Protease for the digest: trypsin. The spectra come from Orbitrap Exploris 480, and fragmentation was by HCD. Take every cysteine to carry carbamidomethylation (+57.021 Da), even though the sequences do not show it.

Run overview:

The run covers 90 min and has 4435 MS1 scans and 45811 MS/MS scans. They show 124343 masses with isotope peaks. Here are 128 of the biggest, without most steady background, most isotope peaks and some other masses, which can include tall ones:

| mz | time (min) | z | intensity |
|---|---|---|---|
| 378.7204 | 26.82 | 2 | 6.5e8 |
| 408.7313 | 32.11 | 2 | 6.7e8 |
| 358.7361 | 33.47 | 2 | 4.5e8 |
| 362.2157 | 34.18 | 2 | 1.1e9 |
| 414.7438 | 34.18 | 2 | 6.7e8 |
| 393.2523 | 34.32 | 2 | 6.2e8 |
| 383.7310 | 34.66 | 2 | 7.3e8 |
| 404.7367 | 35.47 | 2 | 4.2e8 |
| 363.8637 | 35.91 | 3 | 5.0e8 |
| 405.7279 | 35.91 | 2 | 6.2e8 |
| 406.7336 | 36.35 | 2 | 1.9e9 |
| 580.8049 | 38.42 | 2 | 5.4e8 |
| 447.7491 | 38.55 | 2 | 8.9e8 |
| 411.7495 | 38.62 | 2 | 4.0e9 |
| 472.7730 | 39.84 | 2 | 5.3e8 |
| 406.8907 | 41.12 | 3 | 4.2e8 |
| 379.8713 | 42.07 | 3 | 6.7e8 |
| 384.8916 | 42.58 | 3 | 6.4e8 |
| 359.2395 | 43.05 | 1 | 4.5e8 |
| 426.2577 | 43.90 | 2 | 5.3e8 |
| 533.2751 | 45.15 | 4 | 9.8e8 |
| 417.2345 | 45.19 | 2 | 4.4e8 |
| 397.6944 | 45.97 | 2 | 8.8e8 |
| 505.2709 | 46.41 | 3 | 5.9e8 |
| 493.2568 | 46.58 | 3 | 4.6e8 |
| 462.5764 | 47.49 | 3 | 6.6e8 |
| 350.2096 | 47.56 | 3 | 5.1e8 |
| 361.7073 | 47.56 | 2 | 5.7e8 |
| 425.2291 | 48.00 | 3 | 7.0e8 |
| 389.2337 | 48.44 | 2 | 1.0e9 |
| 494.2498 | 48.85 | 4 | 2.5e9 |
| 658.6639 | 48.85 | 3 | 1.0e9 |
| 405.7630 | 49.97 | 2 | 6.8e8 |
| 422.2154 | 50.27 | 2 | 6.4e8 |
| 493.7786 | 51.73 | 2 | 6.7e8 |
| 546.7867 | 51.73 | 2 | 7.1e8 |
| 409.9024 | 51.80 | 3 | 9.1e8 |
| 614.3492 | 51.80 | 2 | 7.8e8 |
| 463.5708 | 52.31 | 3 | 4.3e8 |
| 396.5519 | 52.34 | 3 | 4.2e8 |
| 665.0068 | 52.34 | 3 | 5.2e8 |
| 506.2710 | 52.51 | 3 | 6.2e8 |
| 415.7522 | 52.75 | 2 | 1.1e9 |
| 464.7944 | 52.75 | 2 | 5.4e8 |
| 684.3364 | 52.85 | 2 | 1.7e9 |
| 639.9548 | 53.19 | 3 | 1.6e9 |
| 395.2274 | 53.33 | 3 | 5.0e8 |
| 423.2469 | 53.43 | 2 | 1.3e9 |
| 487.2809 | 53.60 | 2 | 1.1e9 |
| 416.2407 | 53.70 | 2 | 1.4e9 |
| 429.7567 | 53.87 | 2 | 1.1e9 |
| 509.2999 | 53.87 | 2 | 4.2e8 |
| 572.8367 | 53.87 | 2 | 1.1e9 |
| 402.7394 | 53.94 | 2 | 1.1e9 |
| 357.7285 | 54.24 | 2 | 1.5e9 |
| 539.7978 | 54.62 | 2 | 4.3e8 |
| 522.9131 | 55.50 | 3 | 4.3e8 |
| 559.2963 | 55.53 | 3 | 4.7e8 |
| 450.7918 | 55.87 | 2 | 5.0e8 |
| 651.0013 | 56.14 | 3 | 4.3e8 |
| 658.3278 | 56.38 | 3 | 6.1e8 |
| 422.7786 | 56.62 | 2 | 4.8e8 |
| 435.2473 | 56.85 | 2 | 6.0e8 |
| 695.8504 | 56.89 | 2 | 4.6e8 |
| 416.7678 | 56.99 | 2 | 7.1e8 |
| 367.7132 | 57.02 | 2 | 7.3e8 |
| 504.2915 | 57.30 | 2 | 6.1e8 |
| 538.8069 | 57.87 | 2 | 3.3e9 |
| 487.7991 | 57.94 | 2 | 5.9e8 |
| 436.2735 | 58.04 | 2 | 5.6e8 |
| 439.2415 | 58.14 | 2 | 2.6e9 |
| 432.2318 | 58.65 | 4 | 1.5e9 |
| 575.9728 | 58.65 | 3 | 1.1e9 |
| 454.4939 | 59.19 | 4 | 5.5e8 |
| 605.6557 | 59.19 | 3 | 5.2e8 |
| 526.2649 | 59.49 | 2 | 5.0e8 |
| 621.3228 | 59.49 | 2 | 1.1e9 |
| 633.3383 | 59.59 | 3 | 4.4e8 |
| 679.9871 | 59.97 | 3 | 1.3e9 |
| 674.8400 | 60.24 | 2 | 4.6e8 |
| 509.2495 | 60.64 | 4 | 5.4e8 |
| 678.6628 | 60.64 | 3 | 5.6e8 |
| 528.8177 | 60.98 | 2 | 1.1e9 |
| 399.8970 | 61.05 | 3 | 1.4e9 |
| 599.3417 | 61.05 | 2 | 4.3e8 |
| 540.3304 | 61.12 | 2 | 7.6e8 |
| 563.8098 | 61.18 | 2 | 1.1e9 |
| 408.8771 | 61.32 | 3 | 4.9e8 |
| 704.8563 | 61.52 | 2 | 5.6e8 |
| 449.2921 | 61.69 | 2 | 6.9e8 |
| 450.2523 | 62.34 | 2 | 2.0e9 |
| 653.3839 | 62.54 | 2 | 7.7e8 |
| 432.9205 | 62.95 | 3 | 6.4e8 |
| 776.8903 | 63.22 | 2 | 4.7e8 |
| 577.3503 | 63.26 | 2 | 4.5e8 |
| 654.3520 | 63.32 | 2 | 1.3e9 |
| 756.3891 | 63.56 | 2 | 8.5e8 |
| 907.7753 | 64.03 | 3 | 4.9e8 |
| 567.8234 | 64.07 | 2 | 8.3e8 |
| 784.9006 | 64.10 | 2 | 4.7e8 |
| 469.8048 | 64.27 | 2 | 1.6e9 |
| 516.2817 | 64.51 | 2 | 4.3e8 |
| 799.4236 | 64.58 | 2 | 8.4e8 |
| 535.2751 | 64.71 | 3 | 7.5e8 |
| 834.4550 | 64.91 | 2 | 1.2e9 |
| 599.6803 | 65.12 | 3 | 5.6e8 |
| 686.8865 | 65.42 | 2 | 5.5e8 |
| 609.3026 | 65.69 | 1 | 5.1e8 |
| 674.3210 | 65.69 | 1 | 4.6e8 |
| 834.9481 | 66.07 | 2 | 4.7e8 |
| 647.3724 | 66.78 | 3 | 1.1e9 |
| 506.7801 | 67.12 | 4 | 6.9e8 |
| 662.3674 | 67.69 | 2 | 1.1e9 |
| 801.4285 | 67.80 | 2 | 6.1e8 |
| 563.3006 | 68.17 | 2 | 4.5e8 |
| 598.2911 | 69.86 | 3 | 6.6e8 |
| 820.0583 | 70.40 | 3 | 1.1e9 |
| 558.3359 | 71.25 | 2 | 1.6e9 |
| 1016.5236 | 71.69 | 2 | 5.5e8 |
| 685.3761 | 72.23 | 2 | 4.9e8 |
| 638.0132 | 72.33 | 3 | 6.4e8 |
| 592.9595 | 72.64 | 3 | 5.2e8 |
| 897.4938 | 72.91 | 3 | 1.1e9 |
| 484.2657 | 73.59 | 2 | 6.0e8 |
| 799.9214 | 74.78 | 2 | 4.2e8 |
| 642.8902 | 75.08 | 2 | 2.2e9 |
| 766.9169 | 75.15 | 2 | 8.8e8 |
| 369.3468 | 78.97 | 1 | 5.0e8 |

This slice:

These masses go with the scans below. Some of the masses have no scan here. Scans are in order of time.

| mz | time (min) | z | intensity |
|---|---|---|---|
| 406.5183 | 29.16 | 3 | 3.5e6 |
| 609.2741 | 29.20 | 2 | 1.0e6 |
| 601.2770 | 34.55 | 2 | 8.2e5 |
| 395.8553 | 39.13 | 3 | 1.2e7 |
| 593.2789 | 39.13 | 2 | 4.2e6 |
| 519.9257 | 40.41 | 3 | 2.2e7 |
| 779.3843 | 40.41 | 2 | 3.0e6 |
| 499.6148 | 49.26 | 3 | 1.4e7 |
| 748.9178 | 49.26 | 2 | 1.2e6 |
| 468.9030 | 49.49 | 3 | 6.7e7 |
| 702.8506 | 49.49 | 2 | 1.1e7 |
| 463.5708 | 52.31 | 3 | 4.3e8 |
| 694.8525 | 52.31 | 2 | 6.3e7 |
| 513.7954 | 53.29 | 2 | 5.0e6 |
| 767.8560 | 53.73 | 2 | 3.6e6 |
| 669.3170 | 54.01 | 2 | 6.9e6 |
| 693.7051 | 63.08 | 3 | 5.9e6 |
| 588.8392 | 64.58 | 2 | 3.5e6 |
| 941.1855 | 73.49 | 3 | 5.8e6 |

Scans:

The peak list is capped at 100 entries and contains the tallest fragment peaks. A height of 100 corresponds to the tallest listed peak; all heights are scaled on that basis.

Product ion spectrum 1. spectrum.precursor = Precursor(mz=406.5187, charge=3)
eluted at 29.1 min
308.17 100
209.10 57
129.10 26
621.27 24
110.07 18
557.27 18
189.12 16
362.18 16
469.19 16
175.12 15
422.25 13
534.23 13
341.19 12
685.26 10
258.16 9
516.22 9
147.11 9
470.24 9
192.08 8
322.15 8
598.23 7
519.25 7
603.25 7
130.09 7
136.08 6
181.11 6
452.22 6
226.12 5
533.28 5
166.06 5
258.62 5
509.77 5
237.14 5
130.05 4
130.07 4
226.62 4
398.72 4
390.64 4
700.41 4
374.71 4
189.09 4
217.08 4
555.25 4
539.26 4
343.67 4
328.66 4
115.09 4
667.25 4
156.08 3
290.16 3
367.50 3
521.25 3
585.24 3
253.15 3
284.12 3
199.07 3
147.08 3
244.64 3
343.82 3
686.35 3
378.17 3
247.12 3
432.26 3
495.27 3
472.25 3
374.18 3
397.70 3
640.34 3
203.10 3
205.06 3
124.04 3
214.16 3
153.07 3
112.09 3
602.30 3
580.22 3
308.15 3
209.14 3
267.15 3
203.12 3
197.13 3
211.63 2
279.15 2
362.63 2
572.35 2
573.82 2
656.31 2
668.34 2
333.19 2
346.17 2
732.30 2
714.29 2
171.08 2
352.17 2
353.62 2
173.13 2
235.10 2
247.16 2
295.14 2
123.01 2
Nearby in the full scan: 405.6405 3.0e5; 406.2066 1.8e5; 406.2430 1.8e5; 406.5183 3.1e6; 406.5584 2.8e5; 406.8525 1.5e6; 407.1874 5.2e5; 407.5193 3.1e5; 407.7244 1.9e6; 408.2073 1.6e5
Call: AHVPQSEM(ox)M(ox)R - firm
Peak labels: 308.17 [b3] | 209.10 [b2] | 621.27 [y5-CH4SO] | 110.07 [imm. H] | 469.19 [y3] | 175.12 [y1] | 534.23 [y4-CH4SO] | 685.26 [y5] | 258.16 [y2-CH4SO] | 322.15 [y2] | 598.23 [y4] | 181.11 [a2] | 533.28 [b5] | 667.25 [y5-H2O] | 290.16 [b3-H2O] | 203.10 [y3-CH4SO++] | 153.07 [y2-NH3++] | 112.09 [imm. R-NH3] | 602.30 [b6-H2O] | 580.22 [y4-H2O] | 267.15 [b5++] | 203.12 [b4++] | 235.10 [y3++]

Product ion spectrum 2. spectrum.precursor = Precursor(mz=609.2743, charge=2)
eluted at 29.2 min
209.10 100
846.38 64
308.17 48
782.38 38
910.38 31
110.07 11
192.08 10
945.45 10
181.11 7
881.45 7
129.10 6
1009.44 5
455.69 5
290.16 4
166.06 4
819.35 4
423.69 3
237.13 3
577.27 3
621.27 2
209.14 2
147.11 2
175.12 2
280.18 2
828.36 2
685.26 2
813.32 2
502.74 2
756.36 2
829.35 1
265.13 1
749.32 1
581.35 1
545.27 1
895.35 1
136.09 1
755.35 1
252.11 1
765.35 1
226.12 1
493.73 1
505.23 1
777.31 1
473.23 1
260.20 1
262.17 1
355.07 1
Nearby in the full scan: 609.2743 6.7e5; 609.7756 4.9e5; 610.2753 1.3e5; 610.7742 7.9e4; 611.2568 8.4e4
Same neutral mass as scan 1, at another charge and at about the same time. The peaks in common include that scan's b2, b3, y1 and y5.
Call: AHVPQSEM(ox)M(ox)R - firm
Peak labels: 209.10 [b2] | 846.38 [y7-CH4SO] | 308.17 [b3] | 910.38 [y7] | 110.07 [imm. H] | 945.45 [y8-CH4SO] | 181.11 [a2] | 1009.44 [y8] | 455.69 [y7++] | 290.16 [b3-H2O] | 423.69 [y7-CH4SO++] | 237.13 [internal-HV] | 621.27 [y5-CH4SO] | 209.14 [internal-HV-CO] | 175.12 [y1] | 280.18 [a3] | 685.26 [y5] | 813.32 [y6] | 749.32 [y6-CH4SO] | 226.12 [internal-PQ] | 505.23 [y8++] | 473.23 [y8-CH4SO++]

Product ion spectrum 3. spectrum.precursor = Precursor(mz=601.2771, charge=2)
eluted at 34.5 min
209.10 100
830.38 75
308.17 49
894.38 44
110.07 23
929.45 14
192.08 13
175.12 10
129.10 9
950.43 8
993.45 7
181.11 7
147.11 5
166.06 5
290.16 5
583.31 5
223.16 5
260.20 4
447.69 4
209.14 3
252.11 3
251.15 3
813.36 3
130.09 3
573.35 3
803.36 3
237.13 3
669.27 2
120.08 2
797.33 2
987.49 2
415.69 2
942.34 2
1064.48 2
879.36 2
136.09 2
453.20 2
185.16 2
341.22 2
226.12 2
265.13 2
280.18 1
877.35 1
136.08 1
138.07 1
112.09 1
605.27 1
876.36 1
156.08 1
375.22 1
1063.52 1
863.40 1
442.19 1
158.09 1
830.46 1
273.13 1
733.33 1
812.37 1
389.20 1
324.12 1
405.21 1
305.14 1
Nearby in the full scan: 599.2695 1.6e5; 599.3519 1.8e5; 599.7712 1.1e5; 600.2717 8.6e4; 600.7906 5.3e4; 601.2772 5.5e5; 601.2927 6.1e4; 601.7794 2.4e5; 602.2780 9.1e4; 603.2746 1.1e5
Against scan 2, this peptide measures about 15.99 Da lighter. Recurring here: that scan's b2, b3 and y1. Moved by the same mass, divided by the ion's charge: that scan's y5 to 669.27, y6 to 797.33, y7 to 894.38, y7++ to 447.69, y8 to 993.45.
Call: AHVPQSEM(ox)MR - tentative; or AHVPQSEMM(ox)R - speculative
Peak labels under the best match: 209.10 [b2] | 830.38 [y7-CH4SO] | 308.17 [b3] | 894.38 [y7] | 110.07 [imm. H] | 929.45 [y8-CH4SO] | 175.12 [y1] | 993.45 [y8] | 181.11 [a2] | 290.16 [b3-H2O] | 447.69 [y7++] | 209.14 [internal-HV-CO] | 237.13 [internal-HV] | 669.27 [y5] | 797.33 [y6] | 415.69 [y7-CH4SO++] | 879.36 [b8-NH3] | 453.20 [y3] | 226.12 [internal-PQ] | 280.18 [a3] | 877.35 [y7-NH3] | 112.09 [imm. R-NH3] | 605.27 [y5-CH4SO] | 876.36 [y7-H2O] | 442.19 [internal-PQSE] | 158.09 [y1-NH3] | 733.33 [y6-CH4SO] | 389.20 [y3-CH4SO]

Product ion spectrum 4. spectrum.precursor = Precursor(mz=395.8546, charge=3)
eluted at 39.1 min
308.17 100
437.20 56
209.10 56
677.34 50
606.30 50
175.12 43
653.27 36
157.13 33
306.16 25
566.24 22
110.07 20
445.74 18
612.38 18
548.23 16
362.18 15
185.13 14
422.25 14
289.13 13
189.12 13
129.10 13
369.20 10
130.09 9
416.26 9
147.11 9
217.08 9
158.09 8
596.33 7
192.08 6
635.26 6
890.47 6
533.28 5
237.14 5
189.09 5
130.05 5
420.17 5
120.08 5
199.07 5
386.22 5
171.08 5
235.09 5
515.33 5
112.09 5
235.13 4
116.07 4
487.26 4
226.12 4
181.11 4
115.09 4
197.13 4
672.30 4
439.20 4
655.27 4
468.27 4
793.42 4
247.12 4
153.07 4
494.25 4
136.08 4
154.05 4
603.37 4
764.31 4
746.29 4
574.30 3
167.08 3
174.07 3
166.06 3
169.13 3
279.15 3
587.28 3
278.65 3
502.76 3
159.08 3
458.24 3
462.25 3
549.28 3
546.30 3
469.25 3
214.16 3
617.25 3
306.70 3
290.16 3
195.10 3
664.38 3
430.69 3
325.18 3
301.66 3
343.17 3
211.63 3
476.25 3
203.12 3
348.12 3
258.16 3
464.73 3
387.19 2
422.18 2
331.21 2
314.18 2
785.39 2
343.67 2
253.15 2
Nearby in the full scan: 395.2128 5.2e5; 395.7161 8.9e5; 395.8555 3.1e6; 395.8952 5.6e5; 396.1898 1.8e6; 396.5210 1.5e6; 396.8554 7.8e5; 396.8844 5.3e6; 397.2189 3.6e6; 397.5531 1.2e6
Against scan 2, this peptide measures about 31.99 Da lighter. The peaks in common include scan 2's b2, b3 and y1. Shifted by that mass: that scan's y5 to 653.27.
Call: AHVPQSEMMR - firm
Peak labels: 308.17 [b3] | 437.20 [y3] | 209.10 [b2] | 175.12 [y1] | 653.27 [y5] | 306.16 [y2] | 566.24 [y4] | 110.07 [imm. H] | 548.23 [y4-H2O] | 289.13 [y2-NH3] | 217.08 [internal-SE] | 158.09 [y1-NH3] | 635.26 [y5-H2O] | 533.28 [b5] | 237.14 [internal-HV] | 189.09 [internal-SE-CO] | 420.17 [y3-NH3] | 199.07 [internal-SE-H2O] | 112.09 [imm. R-NH3] | 226.12 [internal-PQ] | 181.11 [a2] | 197.13 [internal-VP] | 764.31 [y6-NH3] | 169.13 [internal-VP-CO] | 462.25 [internal-HVPQ] | 290.16 [b3-H2O] | 430.69 [y7-H2O++] | 325.18 [internal-VPQ] | 301.66 [b6-H2O++] | 203.12 [b4++] | 348.12 [internal-SEM]

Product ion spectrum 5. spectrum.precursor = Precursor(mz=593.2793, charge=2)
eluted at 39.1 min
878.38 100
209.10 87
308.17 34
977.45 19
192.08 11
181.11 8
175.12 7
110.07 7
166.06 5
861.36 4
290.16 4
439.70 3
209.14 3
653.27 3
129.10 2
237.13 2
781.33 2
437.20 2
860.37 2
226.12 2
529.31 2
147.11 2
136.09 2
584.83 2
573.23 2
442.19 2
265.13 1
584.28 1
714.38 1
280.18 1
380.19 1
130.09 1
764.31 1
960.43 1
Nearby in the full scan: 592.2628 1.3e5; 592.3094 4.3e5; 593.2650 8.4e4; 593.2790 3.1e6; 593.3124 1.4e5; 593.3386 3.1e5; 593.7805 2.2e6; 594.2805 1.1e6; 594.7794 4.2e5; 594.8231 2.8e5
Same neutral mass as scan 4, at another charge and at about the same time. Recurring here: scan 4's b2, b3, y1, y3 and y5.
Call: AHVPQSEMMR - firm
Peak labels: 878.38 [y7] | 209.10 [b2] | 308.17 [b3] | 977.45 [y8] | 181.11 [a2] | 175.12 [y1] | 110.07 [imm. H] | 861.36 [y7-NH3] | 290.16 [b3-H2O] | 439.70 [y7++] | 209.14 [internal-HV-CO] | 653.27 [y5] | 237.13 [internal-HV] | 781.33 [y6] | 437.20 [y3] | 860.37 [y7-H2O] | 226.12 [internal-PQ] | 573.23 [internal-PQSEM] | 442.19 [internal-PQSE] | 280.18 [a3] | 764.31 [y6-NH3] | 960.43 [y8-NH3]

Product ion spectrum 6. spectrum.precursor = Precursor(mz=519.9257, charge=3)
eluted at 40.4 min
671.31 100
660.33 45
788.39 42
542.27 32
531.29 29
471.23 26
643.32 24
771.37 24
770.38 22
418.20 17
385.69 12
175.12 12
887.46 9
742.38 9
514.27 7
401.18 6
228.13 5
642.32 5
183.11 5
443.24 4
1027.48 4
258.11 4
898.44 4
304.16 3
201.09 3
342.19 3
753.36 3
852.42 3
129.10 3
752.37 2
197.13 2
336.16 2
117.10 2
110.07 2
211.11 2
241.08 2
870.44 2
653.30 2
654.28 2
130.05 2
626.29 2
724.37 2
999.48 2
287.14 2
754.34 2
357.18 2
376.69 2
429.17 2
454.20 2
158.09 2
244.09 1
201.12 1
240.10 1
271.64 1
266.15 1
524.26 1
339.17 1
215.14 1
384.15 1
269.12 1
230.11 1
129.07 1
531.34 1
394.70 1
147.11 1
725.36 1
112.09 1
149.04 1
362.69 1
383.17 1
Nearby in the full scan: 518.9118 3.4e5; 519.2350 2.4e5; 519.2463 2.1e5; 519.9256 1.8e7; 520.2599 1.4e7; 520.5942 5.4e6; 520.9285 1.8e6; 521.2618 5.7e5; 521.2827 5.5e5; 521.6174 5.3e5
Call: RGAGEAEVQEINER - firm
Peak labels: 671.31 [b7] | 660.33 [y5] | 788.39 [y6] | 542.27 [b6] | 531.29 [y4] | 471.23 [b5] | 643.32 [a7] | 771.37 [y6-NH3] | 770.38 [b8] | 418.20 [y3] | 385.69 [b8++] | 175.12 [y1] | 887.46 [y7] | 742.38 [a8] | 514.27 [a6] | 401.18 [y3-NH3] | 228.13 [internal-VQ] | 642.32 [y5-H2O] | 443.24 [a5] | 1027.48 [b10] | 258.11 [internal-QE] | 898.44 [b9] | 304.16 [y2] | 201.09 [internal-EA] | 342.19 [b4] | 753.36 [b8-NH3] | 752.37 [b8-H2O] | 336.16 [b7++] | 870.44 [a9] | 653.30 [b7-H2O] | 654.28 [b7-NH3] | 999.48 [y8-NH3] | 287.14 [y2-NH3] | 357.18 [internal-EVQ] | 376.69 [b8-H2O++] | 454.20 [b5-NH3] | 158.09 [y1-NH3] | 244.09 [internal-NE] | 240.10 [internal-QE-H2O] | 271.64 [b6++] | 266.15 [y4++] | 524.26 [b6-H2O] | 339.17 [internal-EVQ-H2O] | 230.11 [internal-QE-CO] | 129.07 [internal-GA] | 394.70 [y6++] | 112.09 [imm. R-NH3]

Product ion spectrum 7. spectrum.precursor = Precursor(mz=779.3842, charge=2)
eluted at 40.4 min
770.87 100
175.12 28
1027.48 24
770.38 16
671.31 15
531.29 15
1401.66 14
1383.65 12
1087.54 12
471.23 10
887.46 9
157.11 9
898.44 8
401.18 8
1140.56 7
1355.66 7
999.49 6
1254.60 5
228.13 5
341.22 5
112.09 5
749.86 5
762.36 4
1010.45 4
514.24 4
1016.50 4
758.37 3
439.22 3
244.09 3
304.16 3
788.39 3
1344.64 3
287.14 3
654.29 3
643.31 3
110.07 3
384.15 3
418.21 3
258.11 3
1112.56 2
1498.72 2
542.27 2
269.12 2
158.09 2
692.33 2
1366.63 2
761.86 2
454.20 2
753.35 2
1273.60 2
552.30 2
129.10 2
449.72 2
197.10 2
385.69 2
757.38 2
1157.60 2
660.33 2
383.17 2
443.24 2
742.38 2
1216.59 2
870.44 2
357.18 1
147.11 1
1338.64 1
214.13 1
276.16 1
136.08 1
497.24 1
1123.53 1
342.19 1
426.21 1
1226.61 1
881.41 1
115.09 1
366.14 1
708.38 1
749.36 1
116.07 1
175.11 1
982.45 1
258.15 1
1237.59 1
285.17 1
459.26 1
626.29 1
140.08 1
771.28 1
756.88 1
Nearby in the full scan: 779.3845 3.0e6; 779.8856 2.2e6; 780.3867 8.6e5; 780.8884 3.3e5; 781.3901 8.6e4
The same neutral mass as scan 6, in a different charge state and at about the same time. Shared peaks include scan 6's b10, y1, y2, y3, y4, y5, y6 and y7.
Call: RGAGEAEVQEINER - firm
Peak labels: 770.87 [prec-NH3++] | 175.12 [y1] | 1027.48 [b10] | 770.38 [b8] | 671.31 [b7] | 531.29 [y4] | 1401.66 [y13] | 1383.65 [b13] | 1087.54 [y9] | 471.23 [b5] | 887.46 [y7] | 157.11 [y1-H2O] | 898.44 [b9] | 401.18 [y3-NH3] | 1140.56 [b11] | 1355.66 [a13] | 999.49 [a10] | 1254.60 [b12] | 228.13 [internal-VQ] | 112.09 [imm. R-NH3] | 1010.45 [b10-NH3] | 514.24 [b10++] | 1016.50 [y8] | 244.09 [internal-NE] | 304.16 [y2] | 788.39 [y6] | 1344.64 [y12] | 287.14 [y2-NH3] | 654.29 [b7-NH3] | 643.31 [a7] | 418.21 [y3] | 258.11 [internal-QE] | 1112.56 [a11] | 542.27 [b6] | 158.09 [y1-NH3] | 692.33 [b13++] | 1366.63 [b13-NH3] | 454.20 [b5-NH3] | 753.35 [b8-NH3] | 1273.60 [y11] | 449.72 [b9++] | 197.10 [b2-NH3] | 385.69 [b8++] | 660.33 [y5] | 443.24 [a5] | 742.38 [a8] | 1216.59 [y10] | 870.44 [y7-NH3] | 357.18 [internal-EVQ] | 214.13 [b2] | 1123.53 [b11-NH3] | 342.19 [b4] | 1226.61 [a12] | 881.41 [b9-NH3] | 1237.59 [b12-NH3] | 285.17 [b3]

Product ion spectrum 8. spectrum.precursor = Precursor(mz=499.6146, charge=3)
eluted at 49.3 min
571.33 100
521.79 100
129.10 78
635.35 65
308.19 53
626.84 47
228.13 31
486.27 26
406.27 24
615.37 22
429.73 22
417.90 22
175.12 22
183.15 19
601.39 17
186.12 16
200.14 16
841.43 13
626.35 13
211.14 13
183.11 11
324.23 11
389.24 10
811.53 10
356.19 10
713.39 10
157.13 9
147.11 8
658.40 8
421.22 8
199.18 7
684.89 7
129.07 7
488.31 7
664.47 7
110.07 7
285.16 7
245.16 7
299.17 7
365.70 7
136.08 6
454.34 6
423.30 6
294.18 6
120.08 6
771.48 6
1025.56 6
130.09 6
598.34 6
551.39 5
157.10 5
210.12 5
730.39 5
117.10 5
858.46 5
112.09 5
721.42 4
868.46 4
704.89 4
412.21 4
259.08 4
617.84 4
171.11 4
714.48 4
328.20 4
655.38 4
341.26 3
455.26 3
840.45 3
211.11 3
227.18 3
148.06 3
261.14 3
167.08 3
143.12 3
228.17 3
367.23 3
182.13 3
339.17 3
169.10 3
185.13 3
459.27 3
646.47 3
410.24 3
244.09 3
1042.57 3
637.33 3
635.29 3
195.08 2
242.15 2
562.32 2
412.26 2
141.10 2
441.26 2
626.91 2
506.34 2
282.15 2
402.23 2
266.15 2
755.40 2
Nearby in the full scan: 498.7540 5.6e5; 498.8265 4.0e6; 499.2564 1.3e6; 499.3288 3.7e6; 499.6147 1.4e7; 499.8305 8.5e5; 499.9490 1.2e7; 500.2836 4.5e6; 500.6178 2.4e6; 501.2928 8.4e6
Call: AGVQVAIQN(deam)GGGLRR - firm
Peak labels: 571.33 [y11++] | 521.79 [y10++] | 129.10 [internal-GV-CO] | 635.35 [y12++] | 308.19 [y6++] | 626.84 [y12-NH3++] | 228.13 [b3] | 486.27 [y9++] | 615.37 [y6] | 429.73 [y8++] | 175.12 [y1] | 200.14 [a3] | 841.43 [y8-NH3] | 356.19 [b4] | 713.39 [y14++] | 157.13 [internal-AI-CO] | 421.22 [y8-NH3++] | 684.89 [y13++] | 129.07 [b2] | 285.16 [internal-GVQ] | 299.17 [internal-QVA] | 365.70 [y7++] | 598.34 [y6-NH3] | 157.10 [internal-GV] | 210.12 [b3-H2O] | 730.39 [y7] | 858.46 [y8] | 112.09 [imm. R-NH3] | 704.89 [y14-NH3++] | 171.11 [internal-VA] | 328.20 [a4] | 455.26 [b5] | 143.12 [internal-VA-CO] | 339.17 [b4-NH3] | 185.13 [internal-AI] | 244.09 [internal-QN(deam)] | 1042.57 [y10] | 242.15 [internal-IQ] | 412.26 [internal-QVAI]

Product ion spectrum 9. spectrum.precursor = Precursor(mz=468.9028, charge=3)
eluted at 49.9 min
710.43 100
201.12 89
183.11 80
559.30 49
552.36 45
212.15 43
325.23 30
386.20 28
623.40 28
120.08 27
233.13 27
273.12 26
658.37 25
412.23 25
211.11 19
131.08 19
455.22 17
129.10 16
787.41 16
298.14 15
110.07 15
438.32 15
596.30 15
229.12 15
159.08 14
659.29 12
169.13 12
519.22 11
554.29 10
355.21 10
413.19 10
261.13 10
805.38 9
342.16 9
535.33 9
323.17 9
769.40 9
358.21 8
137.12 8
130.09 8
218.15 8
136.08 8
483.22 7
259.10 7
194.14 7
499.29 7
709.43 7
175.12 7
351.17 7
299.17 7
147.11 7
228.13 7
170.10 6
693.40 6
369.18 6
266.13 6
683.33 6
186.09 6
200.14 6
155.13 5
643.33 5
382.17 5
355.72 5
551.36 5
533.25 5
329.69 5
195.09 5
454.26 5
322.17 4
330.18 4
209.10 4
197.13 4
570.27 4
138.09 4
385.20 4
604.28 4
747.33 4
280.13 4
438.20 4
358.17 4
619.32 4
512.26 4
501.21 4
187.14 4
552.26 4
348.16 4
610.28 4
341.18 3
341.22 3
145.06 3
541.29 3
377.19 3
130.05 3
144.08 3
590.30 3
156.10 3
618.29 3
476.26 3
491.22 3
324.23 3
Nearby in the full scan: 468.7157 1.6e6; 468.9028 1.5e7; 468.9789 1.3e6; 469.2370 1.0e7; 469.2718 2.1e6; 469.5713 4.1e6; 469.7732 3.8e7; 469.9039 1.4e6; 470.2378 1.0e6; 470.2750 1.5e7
Call: M(ox)LSGGGVEVFGHAK - firm
Peak labels: 201.12 [y2-NH3] | 559.30 [y5] | 120.08 [imm. F] | 233.13 [a2] | 658.37 [y6] | 412.23 [y4] | 455.22 [b6-CH4SO] | 129.10 [y1-H2O] | 787.41 [y7] | 110.07 [imm. H] | 519.22 [b6] | 554.29 [b7-CH4SO] | 355.21 [y3] | 413.19 [internal-FGHA] | 261.13 [b2] | 342.16 [internal-FGH] | 769.40 [y7-H2O] | 130.09 [y1-NH3] | 218.15 [y2] | 259.10 [internal-SGGG] | 147.11 [y1] | 266.13 [internal-GHA] | 683.33 [b8-CH4SO] | 200.14 [y2-H2O] | 329.69 [y6++] | 197.13 [b2-CH4SO] | 385.20 [y7-H2O++] | 747.33 [b8] | 501.21 [b6-H2O] | 348.16 [b3] | 341.18 [b4-CH4SO] | 590.30 [a7] | 618.29 [b7] | 491.22 [a6]

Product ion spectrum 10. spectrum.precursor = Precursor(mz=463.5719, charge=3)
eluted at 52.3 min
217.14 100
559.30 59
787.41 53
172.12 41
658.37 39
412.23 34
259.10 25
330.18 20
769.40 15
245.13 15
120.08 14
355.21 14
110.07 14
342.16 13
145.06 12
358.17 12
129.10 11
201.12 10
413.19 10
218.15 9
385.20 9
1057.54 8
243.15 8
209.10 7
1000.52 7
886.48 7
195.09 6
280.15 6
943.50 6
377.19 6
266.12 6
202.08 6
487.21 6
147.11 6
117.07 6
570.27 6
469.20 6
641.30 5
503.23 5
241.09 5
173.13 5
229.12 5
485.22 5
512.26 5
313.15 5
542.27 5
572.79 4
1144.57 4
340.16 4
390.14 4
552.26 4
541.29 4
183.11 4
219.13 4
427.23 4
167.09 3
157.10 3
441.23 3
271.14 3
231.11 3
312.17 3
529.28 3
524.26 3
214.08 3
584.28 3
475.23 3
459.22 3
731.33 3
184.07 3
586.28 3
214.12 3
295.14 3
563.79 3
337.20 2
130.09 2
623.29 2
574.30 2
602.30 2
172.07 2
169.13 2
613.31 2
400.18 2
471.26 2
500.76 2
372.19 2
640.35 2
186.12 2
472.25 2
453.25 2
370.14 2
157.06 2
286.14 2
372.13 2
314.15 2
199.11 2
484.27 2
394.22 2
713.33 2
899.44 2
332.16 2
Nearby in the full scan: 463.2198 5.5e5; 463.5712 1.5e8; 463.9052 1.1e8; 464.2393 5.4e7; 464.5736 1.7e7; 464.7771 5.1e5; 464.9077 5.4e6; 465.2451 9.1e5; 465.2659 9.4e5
Compared with scan 9, this peptide measures about 15.99 Da lighter. Shared peaks include scan 9's y1, y2, y3, y4, y5, y6 and y7. Shifted by that mass: scan 9's b2 to 245.13, b3 to 332.16, b6 to 503.23, b7 to 602.30, b8 to 731.33.
Call: MLSGGGVEVFGHAK - firm
Peak labels: 217.14 [a2] | 559.30 [y5] | 787.41 [y7] | 658.37 [y6] | 412.23 [y4] | 259.10 [internal-SGGG] | 769.40 [y7-H2O] | 245.13 [b2] | 120.08 [imm. F] | 355.21 [y3] | 110.07 [imm. H] | 342.16 [internal-FGH] | 145.06 [internal-SG] | 129.10 [y1-H2O] | 201.12 [y2-NH3] | 413.19 [internal-FGHA] | 218.15 [y2] | 385.20 [y7-H2O++] | 1057.54 [y11] | 209.10 [internal-HA] | 1000.52 [y10] | 886.48 [y8] | 195.09 [internal-GH] | 280.15 [y5++] | 943.50 [y9] | 266.12 [internal-GHA] | 202.08 [internal-SGG] | 147.11 [y1] | 117.07 [internal-SG-CO] | 503.23 [b6] | 229.12 [internal-VE] | 485.22 [b6-H2O] | 542.27 [y5-NH3] | 572.79 [y12++] | 1144.57 [y12] | 167.09 [internal-GH-CO] | 157.10 [internal-GV] | 441.23 [internal-VFGH] | 271.14 [internal-GGGV] | 529.28 [y11++] | 584.28 [b7-H2O] | 475.23 [a6] | 731.33 [b8] | 184.07 [internal-SGG-H2O] | 586.28 [b12++] | 214.12 [internal-GGV] | 563.79 [y12-H2O++] | 337.20 [y3-H2O] | 130.09 [y1-NH3] | 574.30 [a7] | 602.30 [b7] | 172.07 [internal-GGG] | 500.76 [y10++] | 472.25 [y9++] | 286.14 [internal-GVE] | 713.33 [b8-H2O] | 332.16 [b3]

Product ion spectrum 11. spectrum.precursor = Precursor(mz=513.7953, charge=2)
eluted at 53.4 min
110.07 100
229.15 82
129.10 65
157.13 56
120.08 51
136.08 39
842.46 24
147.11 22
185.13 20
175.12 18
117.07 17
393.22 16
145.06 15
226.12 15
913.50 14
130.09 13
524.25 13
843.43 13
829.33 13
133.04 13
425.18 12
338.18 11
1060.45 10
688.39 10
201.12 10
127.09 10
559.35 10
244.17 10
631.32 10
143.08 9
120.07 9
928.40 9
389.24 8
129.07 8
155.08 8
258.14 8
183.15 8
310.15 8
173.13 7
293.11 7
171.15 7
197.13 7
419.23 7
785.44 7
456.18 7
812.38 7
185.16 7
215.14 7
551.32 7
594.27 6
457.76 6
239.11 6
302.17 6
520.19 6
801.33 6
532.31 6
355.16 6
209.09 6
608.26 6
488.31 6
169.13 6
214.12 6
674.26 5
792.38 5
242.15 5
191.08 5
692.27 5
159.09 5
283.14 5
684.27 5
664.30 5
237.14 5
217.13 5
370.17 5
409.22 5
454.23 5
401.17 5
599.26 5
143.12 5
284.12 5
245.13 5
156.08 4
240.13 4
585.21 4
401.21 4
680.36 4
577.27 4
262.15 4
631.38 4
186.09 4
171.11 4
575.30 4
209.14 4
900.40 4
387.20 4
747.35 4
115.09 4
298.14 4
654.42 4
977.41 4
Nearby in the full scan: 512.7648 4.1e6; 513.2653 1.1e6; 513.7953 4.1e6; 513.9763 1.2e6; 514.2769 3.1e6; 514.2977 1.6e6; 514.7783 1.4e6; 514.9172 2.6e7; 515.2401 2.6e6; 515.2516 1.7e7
Call: LAGPEAVLEK - firm
Peak labels: 129.10 [y1-H2O] | 157.13 [a2] | 842.46 [y8] | 147.11 [y1] | 185.13 [b2] | 393.22 [y7++] | 913.50 [y9] | 130.09 [y1-NH3] | 688.39 [y6] | 559.35 [y5] | 389.24 [y3] | 258.14 [y2-H2O] | 785.44 [y7] | 488.31 [y4] | 242.15 [b3]

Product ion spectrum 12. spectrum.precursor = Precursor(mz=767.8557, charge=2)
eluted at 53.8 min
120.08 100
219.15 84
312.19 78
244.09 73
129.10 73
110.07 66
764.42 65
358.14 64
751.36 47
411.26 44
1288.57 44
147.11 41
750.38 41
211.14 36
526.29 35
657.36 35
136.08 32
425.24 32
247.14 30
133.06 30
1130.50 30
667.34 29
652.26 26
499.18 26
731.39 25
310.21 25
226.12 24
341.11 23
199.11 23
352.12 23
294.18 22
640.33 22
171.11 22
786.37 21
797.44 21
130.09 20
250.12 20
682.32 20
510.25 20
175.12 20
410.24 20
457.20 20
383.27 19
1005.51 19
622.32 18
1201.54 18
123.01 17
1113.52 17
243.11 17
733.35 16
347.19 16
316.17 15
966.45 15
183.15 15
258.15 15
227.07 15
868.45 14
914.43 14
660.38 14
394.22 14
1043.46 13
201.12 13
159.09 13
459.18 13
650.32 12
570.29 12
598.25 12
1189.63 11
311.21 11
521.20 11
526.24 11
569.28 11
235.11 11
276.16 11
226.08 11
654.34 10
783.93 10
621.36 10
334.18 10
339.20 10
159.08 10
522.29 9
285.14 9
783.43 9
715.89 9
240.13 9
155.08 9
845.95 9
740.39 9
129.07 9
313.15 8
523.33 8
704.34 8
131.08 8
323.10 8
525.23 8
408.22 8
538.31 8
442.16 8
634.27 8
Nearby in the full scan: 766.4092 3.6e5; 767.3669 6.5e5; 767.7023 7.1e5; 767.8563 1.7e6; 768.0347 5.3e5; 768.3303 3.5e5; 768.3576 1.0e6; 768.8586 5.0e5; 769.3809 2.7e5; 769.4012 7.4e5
Call: VFSASEQEFYAEK - firm
Peak labels: 120.08 [imm. F] | 219.15 [a2] | 129.10 [y1-H2O] | 1288.57 [y11] | 147.11 [y1] | 136.08 [imm. Y] | 247.14 [b2] | 1130.50 [y9] | 786.37 [y6] | 130.09 [y1-NH3] | 510.25 [y4] | 1201.54 [y10] | 347.19 [y3] | 316.17 [b3-H2O] | 258.15 [y2-H2O] | 914.43 [y7] | 1043.46 [y8] | 276.16 [y2] | 334.18 [b3]

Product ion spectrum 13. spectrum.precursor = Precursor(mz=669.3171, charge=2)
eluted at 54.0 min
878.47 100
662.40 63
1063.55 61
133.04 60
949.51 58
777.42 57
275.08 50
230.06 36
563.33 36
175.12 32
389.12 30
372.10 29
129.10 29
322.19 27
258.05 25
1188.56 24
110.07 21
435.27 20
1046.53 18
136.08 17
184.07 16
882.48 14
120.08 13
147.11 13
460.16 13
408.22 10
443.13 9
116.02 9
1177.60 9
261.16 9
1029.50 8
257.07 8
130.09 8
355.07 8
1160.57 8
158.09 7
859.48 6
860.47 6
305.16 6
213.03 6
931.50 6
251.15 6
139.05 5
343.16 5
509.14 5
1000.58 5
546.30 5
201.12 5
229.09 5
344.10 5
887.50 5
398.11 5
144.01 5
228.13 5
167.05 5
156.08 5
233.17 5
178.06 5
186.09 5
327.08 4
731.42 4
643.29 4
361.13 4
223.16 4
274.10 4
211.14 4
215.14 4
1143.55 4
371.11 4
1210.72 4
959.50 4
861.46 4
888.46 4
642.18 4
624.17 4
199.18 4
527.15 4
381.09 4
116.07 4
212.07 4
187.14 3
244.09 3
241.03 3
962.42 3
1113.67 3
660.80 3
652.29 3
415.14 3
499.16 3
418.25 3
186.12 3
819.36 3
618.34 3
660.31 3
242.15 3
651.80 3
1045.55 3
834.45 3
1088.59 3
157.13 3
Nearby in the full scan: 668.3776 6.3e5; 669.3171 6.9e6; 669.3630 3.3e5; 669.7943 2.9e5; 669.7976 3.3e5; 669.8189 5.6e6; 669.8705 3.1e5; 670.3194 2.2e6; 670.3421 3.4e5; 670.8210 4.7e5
Call: CNNATDVQIFR - firm
Peak labels: 878.47 [y7] | 662.40 [y5] | 1063.55 [y9] | 133.04 [a1] | 949.51 [y8] | 777.42 [y6] | 275.08 [b2] | 563.33 [y4] | 175.12 [y1] | 389.12 [b3] | 372.10 [b3-NH3] | 322.19 [y2] | 258.05 [b2-NH3] | 435.27 [y3] | 1046.53 [y9-NH3] | 120.08 [imm. F] | 460.16 [b4] | 443.13 [b4-NH3] | 1177.60 [y10] | 261.16 [internal-IF] | 257.07 [b2-H2O] | 1160.57 [y10-NH3] | 158.09 [y1-NH3] | 860.47 [y7-H2O] | 305.16 [y2-NH3] | 931.50 [y8-H2O] | 343.16 [internal-DVQ] | 546.30 [y4-NH3] | 229.09 [internal-NN] | 228.13 [internal-VQ] | 233.17 [internal-IF-CO] | 186.09 [internal-NA] | 361.13 [a3] | 371.11 [b3-H2O] | 660.80 [prec-NH3++] | 418.25 [y3-NH3] | 660.31 [prec-H2O++] | 242.15 [internal-QI] | 1045.55 [y9-H2O]

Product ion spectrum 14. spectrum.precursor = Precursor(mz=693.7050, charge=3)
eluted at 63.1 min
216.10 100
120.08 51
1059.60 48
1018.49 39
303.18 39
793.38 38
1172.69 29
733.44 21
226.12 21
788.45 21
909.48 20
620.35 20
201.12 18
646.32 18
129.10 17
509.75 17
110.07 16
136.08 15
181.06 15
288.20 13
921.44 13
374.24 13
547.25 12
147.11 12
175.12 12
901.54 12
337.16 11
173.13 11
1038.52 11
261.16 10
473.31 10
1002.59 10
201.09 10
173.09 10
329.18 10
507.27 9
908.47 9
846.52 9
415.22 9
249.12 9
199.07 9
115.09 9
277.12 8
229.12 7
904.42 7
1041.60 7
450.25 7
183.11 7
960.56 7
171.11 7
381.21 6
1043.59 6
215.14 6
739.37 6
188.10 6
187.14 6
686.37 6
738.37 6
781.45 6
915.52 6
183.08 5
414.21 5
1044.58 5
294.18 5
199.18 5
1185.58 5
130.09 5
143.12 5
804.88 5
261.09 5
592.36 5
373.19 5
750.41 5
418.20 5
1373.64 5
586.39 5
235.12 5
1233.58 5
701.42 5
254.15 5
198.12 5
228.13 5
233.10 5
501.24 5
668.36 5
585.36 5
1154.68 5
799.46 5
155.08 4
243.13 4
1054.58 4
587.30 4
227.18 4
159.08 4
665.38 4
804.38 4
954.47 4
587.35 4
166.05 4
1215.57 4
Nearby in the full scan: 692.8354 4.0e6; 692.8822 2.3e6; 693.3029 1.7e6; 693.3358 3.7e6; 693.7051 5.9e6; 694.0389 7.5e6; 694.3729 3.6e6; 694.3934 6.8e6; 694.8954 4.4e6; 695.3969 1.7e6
Call: AQHLGILLGGTPQFVEDQR - firm
Peak labels: 216.10 [internal-GGT] | 120.08 [imm. F] | 1018.49 [y8] | 303.18 [y2] | 793.38 [y6] | 733.44 [b7] | 620.35 [b6] | 646.32 [y5] | 509.75 [y8++] | 110.07 [imm. H] | 921.44 [y7] | 547.25 [y4] | 175.12 [y1] | 337.16 [b3] | 329.18 [internal-LGGT] | 507.27 [b5] | 846.52 [b8] | 904.42 [y7-NH3] | 450.25 [b4] | 960.56 [b10] | 1043.59 [b11-H2O] | 183.08 [b2-NH3] | 1044.58 [b11-NH3] | 592.36 [a6] | 373.19 [internal-PQF] | 418.20 [y3] | 1233.58 [y11] | 228.13 [internal-LGG] | 501.24 [y8-NH3++] | 1215.57 [y11-H2O]

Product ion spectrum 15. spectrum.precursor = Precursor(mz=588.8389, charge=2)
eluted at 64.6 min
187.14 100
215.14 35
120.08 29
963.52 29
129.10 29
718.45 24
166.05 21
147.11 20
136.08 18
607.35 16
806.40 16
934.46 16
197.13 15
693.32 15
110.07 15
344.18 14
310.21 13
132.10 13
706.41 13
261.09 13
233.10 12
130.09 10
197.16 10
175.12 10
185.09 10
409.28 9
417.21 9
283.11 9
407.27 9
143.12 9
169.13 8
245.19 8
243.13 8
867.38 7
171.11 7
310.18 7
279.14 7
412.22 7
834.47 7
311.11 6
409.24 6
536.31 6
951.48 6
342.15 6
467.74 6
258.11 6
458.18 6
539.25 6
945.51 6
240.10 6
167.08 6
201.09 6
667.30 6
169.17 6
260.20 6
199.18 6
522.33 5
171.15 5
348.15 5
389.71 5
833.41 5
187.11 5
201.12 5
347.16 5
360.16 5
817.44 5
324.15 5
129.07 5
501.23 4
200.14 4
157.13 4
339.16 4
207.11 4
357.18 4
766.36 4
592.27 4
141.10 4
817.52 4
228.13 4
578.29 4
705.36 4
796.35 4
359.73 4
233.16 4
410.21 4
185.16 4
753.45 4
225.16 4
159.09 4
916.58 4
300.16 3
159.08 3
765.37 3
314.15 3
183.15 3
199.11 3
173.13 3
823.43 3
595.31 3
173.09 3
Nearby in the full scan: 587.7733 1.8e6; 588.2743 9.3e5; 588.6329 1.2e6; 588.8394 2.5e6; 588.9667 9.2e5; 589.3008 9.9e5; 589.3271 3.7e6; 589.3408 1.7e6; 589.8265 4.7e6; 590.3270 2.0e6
Call: EMVVPVIVYK - good
Peak labels: 129.10 [y1-H2O] | 718.45 [y6] | 147.11 [y1] | 136.08 [imm. Y] | 261.09 [b2] | 233.10 [a2] | 130.09 [y1-NH3] | 310.18 [y2] | 409.24 [y3] | 342.15 [b3-H2O] | 522.33 [y4] | 360.16 [b3] | 817.52 [y7] | 359.73 [y6++] | 916.58 [y8]

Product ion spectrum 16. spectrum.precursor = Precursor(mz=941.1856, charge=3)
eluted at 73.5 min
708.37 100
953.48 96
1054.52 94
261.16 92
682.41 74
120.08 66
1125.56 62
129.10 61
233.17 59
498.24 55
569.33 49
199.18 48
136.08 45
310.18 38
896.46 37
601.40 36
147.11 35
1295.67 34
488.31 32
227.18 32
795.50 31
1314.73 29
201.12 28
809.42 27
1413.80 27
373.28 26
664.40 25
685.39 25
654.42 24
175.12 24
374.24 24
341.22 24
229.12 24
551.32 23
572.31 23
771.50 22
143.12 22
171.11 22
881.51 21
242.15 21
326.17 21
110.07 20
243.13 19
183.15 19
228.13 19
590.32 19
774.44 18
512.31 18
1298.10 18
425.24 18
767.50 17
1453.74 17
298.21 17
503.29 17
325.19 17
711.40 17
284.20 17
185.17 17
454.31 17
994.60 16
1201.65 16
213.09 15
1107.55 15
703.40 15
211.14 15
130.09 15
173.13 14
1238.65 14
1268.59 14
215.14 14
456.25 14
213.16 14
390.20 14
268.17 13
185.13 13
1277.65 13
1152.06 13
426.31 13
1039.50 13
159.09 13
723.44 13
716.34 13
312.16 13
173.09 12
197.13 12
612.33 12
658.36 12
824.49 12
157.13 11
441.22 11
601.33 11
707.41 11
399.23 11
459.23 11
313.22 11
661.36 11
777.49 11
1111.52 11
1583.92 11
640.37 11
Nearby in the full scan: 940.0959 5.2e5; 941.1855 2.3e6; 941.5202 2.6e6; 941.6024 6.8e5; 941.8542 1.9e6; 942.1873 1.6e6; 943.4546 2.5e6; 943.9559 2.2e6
Call: IFIESIASKPDIVLGLATGSTPIGMYK - firm
Peak labels: 708.37 [y6] | 953.48 [y9] | 1054.52 [y10] | 261.16 [b2] | 120.08 [imm. F] | 1125.56 [y11] | 129.10 [y1-H2O] | 233.17 [a2] | 498.24 [y4] | 136.08 [imm. Y] | 310.18 [y2] | 896.46 [y8] | 147.11 [y1] | 1295.67 [y13] | 1314.73 [b12] | 201.12 [internal-SI] | 809.42 [y7] | 1413.80 [b13] | 685.39 [b6-H2O] | 374.24 [b3] | 229.12 [internal-DI] | 572.31 [b5-H2O] | 143.12 [internal-LG-CO] | 171.11 [internal-LG] | 242.15 [internal-GLA] | 326.17 [internal-PDI] | 243.13 [internal-IE] | 183.15 [internal-PI-CO] | 590.32 [b5] | 774.44 [b7] | 425.24 [internal-PDIV] | 503.29 [b4] | 284.20 [internal-LGL] | 185.17 [internal-IV-CO] | 1201.65 [b11] | 213.09 [internal-PD] | 1107.55 [y11-H2O] | 703.40 [b6] | 211.14 [internal-PI] | 130.09 [y1-NH3] | 173.13 [internal-SI-CO] | 1238.65 [y12] | 215.14 [internal-IE-CO] | 213.16 [internal-IV] | 390.20 [internal-FIE] | 268.17 [internal-PIG] | 185.13 [internal-IA] | 1277.65 [y13-H2O] | 173.09 [internal-AT] | 157.13 [internal-IA-CO] | 441.22 [y3] | 601.33 [b11++] | 707.41 [b13++] | 1583.92 [b15]

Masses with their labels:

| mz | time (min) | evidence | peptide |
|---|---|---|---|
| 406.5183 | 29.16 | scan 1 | AHVPQSEM(ox)M(ox)R |
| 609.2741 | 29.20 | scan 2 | AHVPQSEM(ox)M(ox)R |
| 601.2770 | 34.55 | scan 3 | AHVPQSEM(ox)MR (site uncertain) |
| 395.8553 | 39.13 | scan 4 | AHVPQSEMMR |
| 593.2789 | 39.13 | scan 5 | AHVPQSEMMR |
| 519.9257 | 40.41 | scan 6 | RGAGEAEVQEINER |
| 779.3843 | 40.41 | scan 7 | RGAGEAEVQEINER |
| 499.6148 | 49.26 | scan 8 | AGVQVAIQN(deam)GGGLRR |
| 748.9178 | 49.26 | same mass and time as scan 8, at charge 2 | AGVQVAIQN(deam)GGGLRR |
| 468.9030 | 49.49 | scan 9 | M(ox)LSGGGVEVFGHAK |
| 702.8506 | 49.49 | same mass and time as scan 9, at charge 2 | M(ox)LSGGGVEVFGHAK |
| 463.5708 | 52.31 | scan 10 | MLSGGGVEVFGHAK |
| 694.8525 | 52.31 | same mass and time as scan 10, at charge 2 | MLSGGGVEVFGHAK |
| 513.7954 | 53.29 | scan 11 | LAGPEAVLEK |
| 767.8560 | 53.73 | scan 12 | VFSASEQEFYAEK |
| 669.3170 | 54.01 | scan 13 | CNNATDVQIFR |
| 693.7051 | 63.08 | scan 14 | AQHLGILLGGTPQFVEDQR |
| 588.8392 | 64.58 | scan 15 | EMVVPVIVYK |
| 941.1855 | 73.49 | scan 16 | IFIESIASKPDIVLGLATGSTPIGMYK |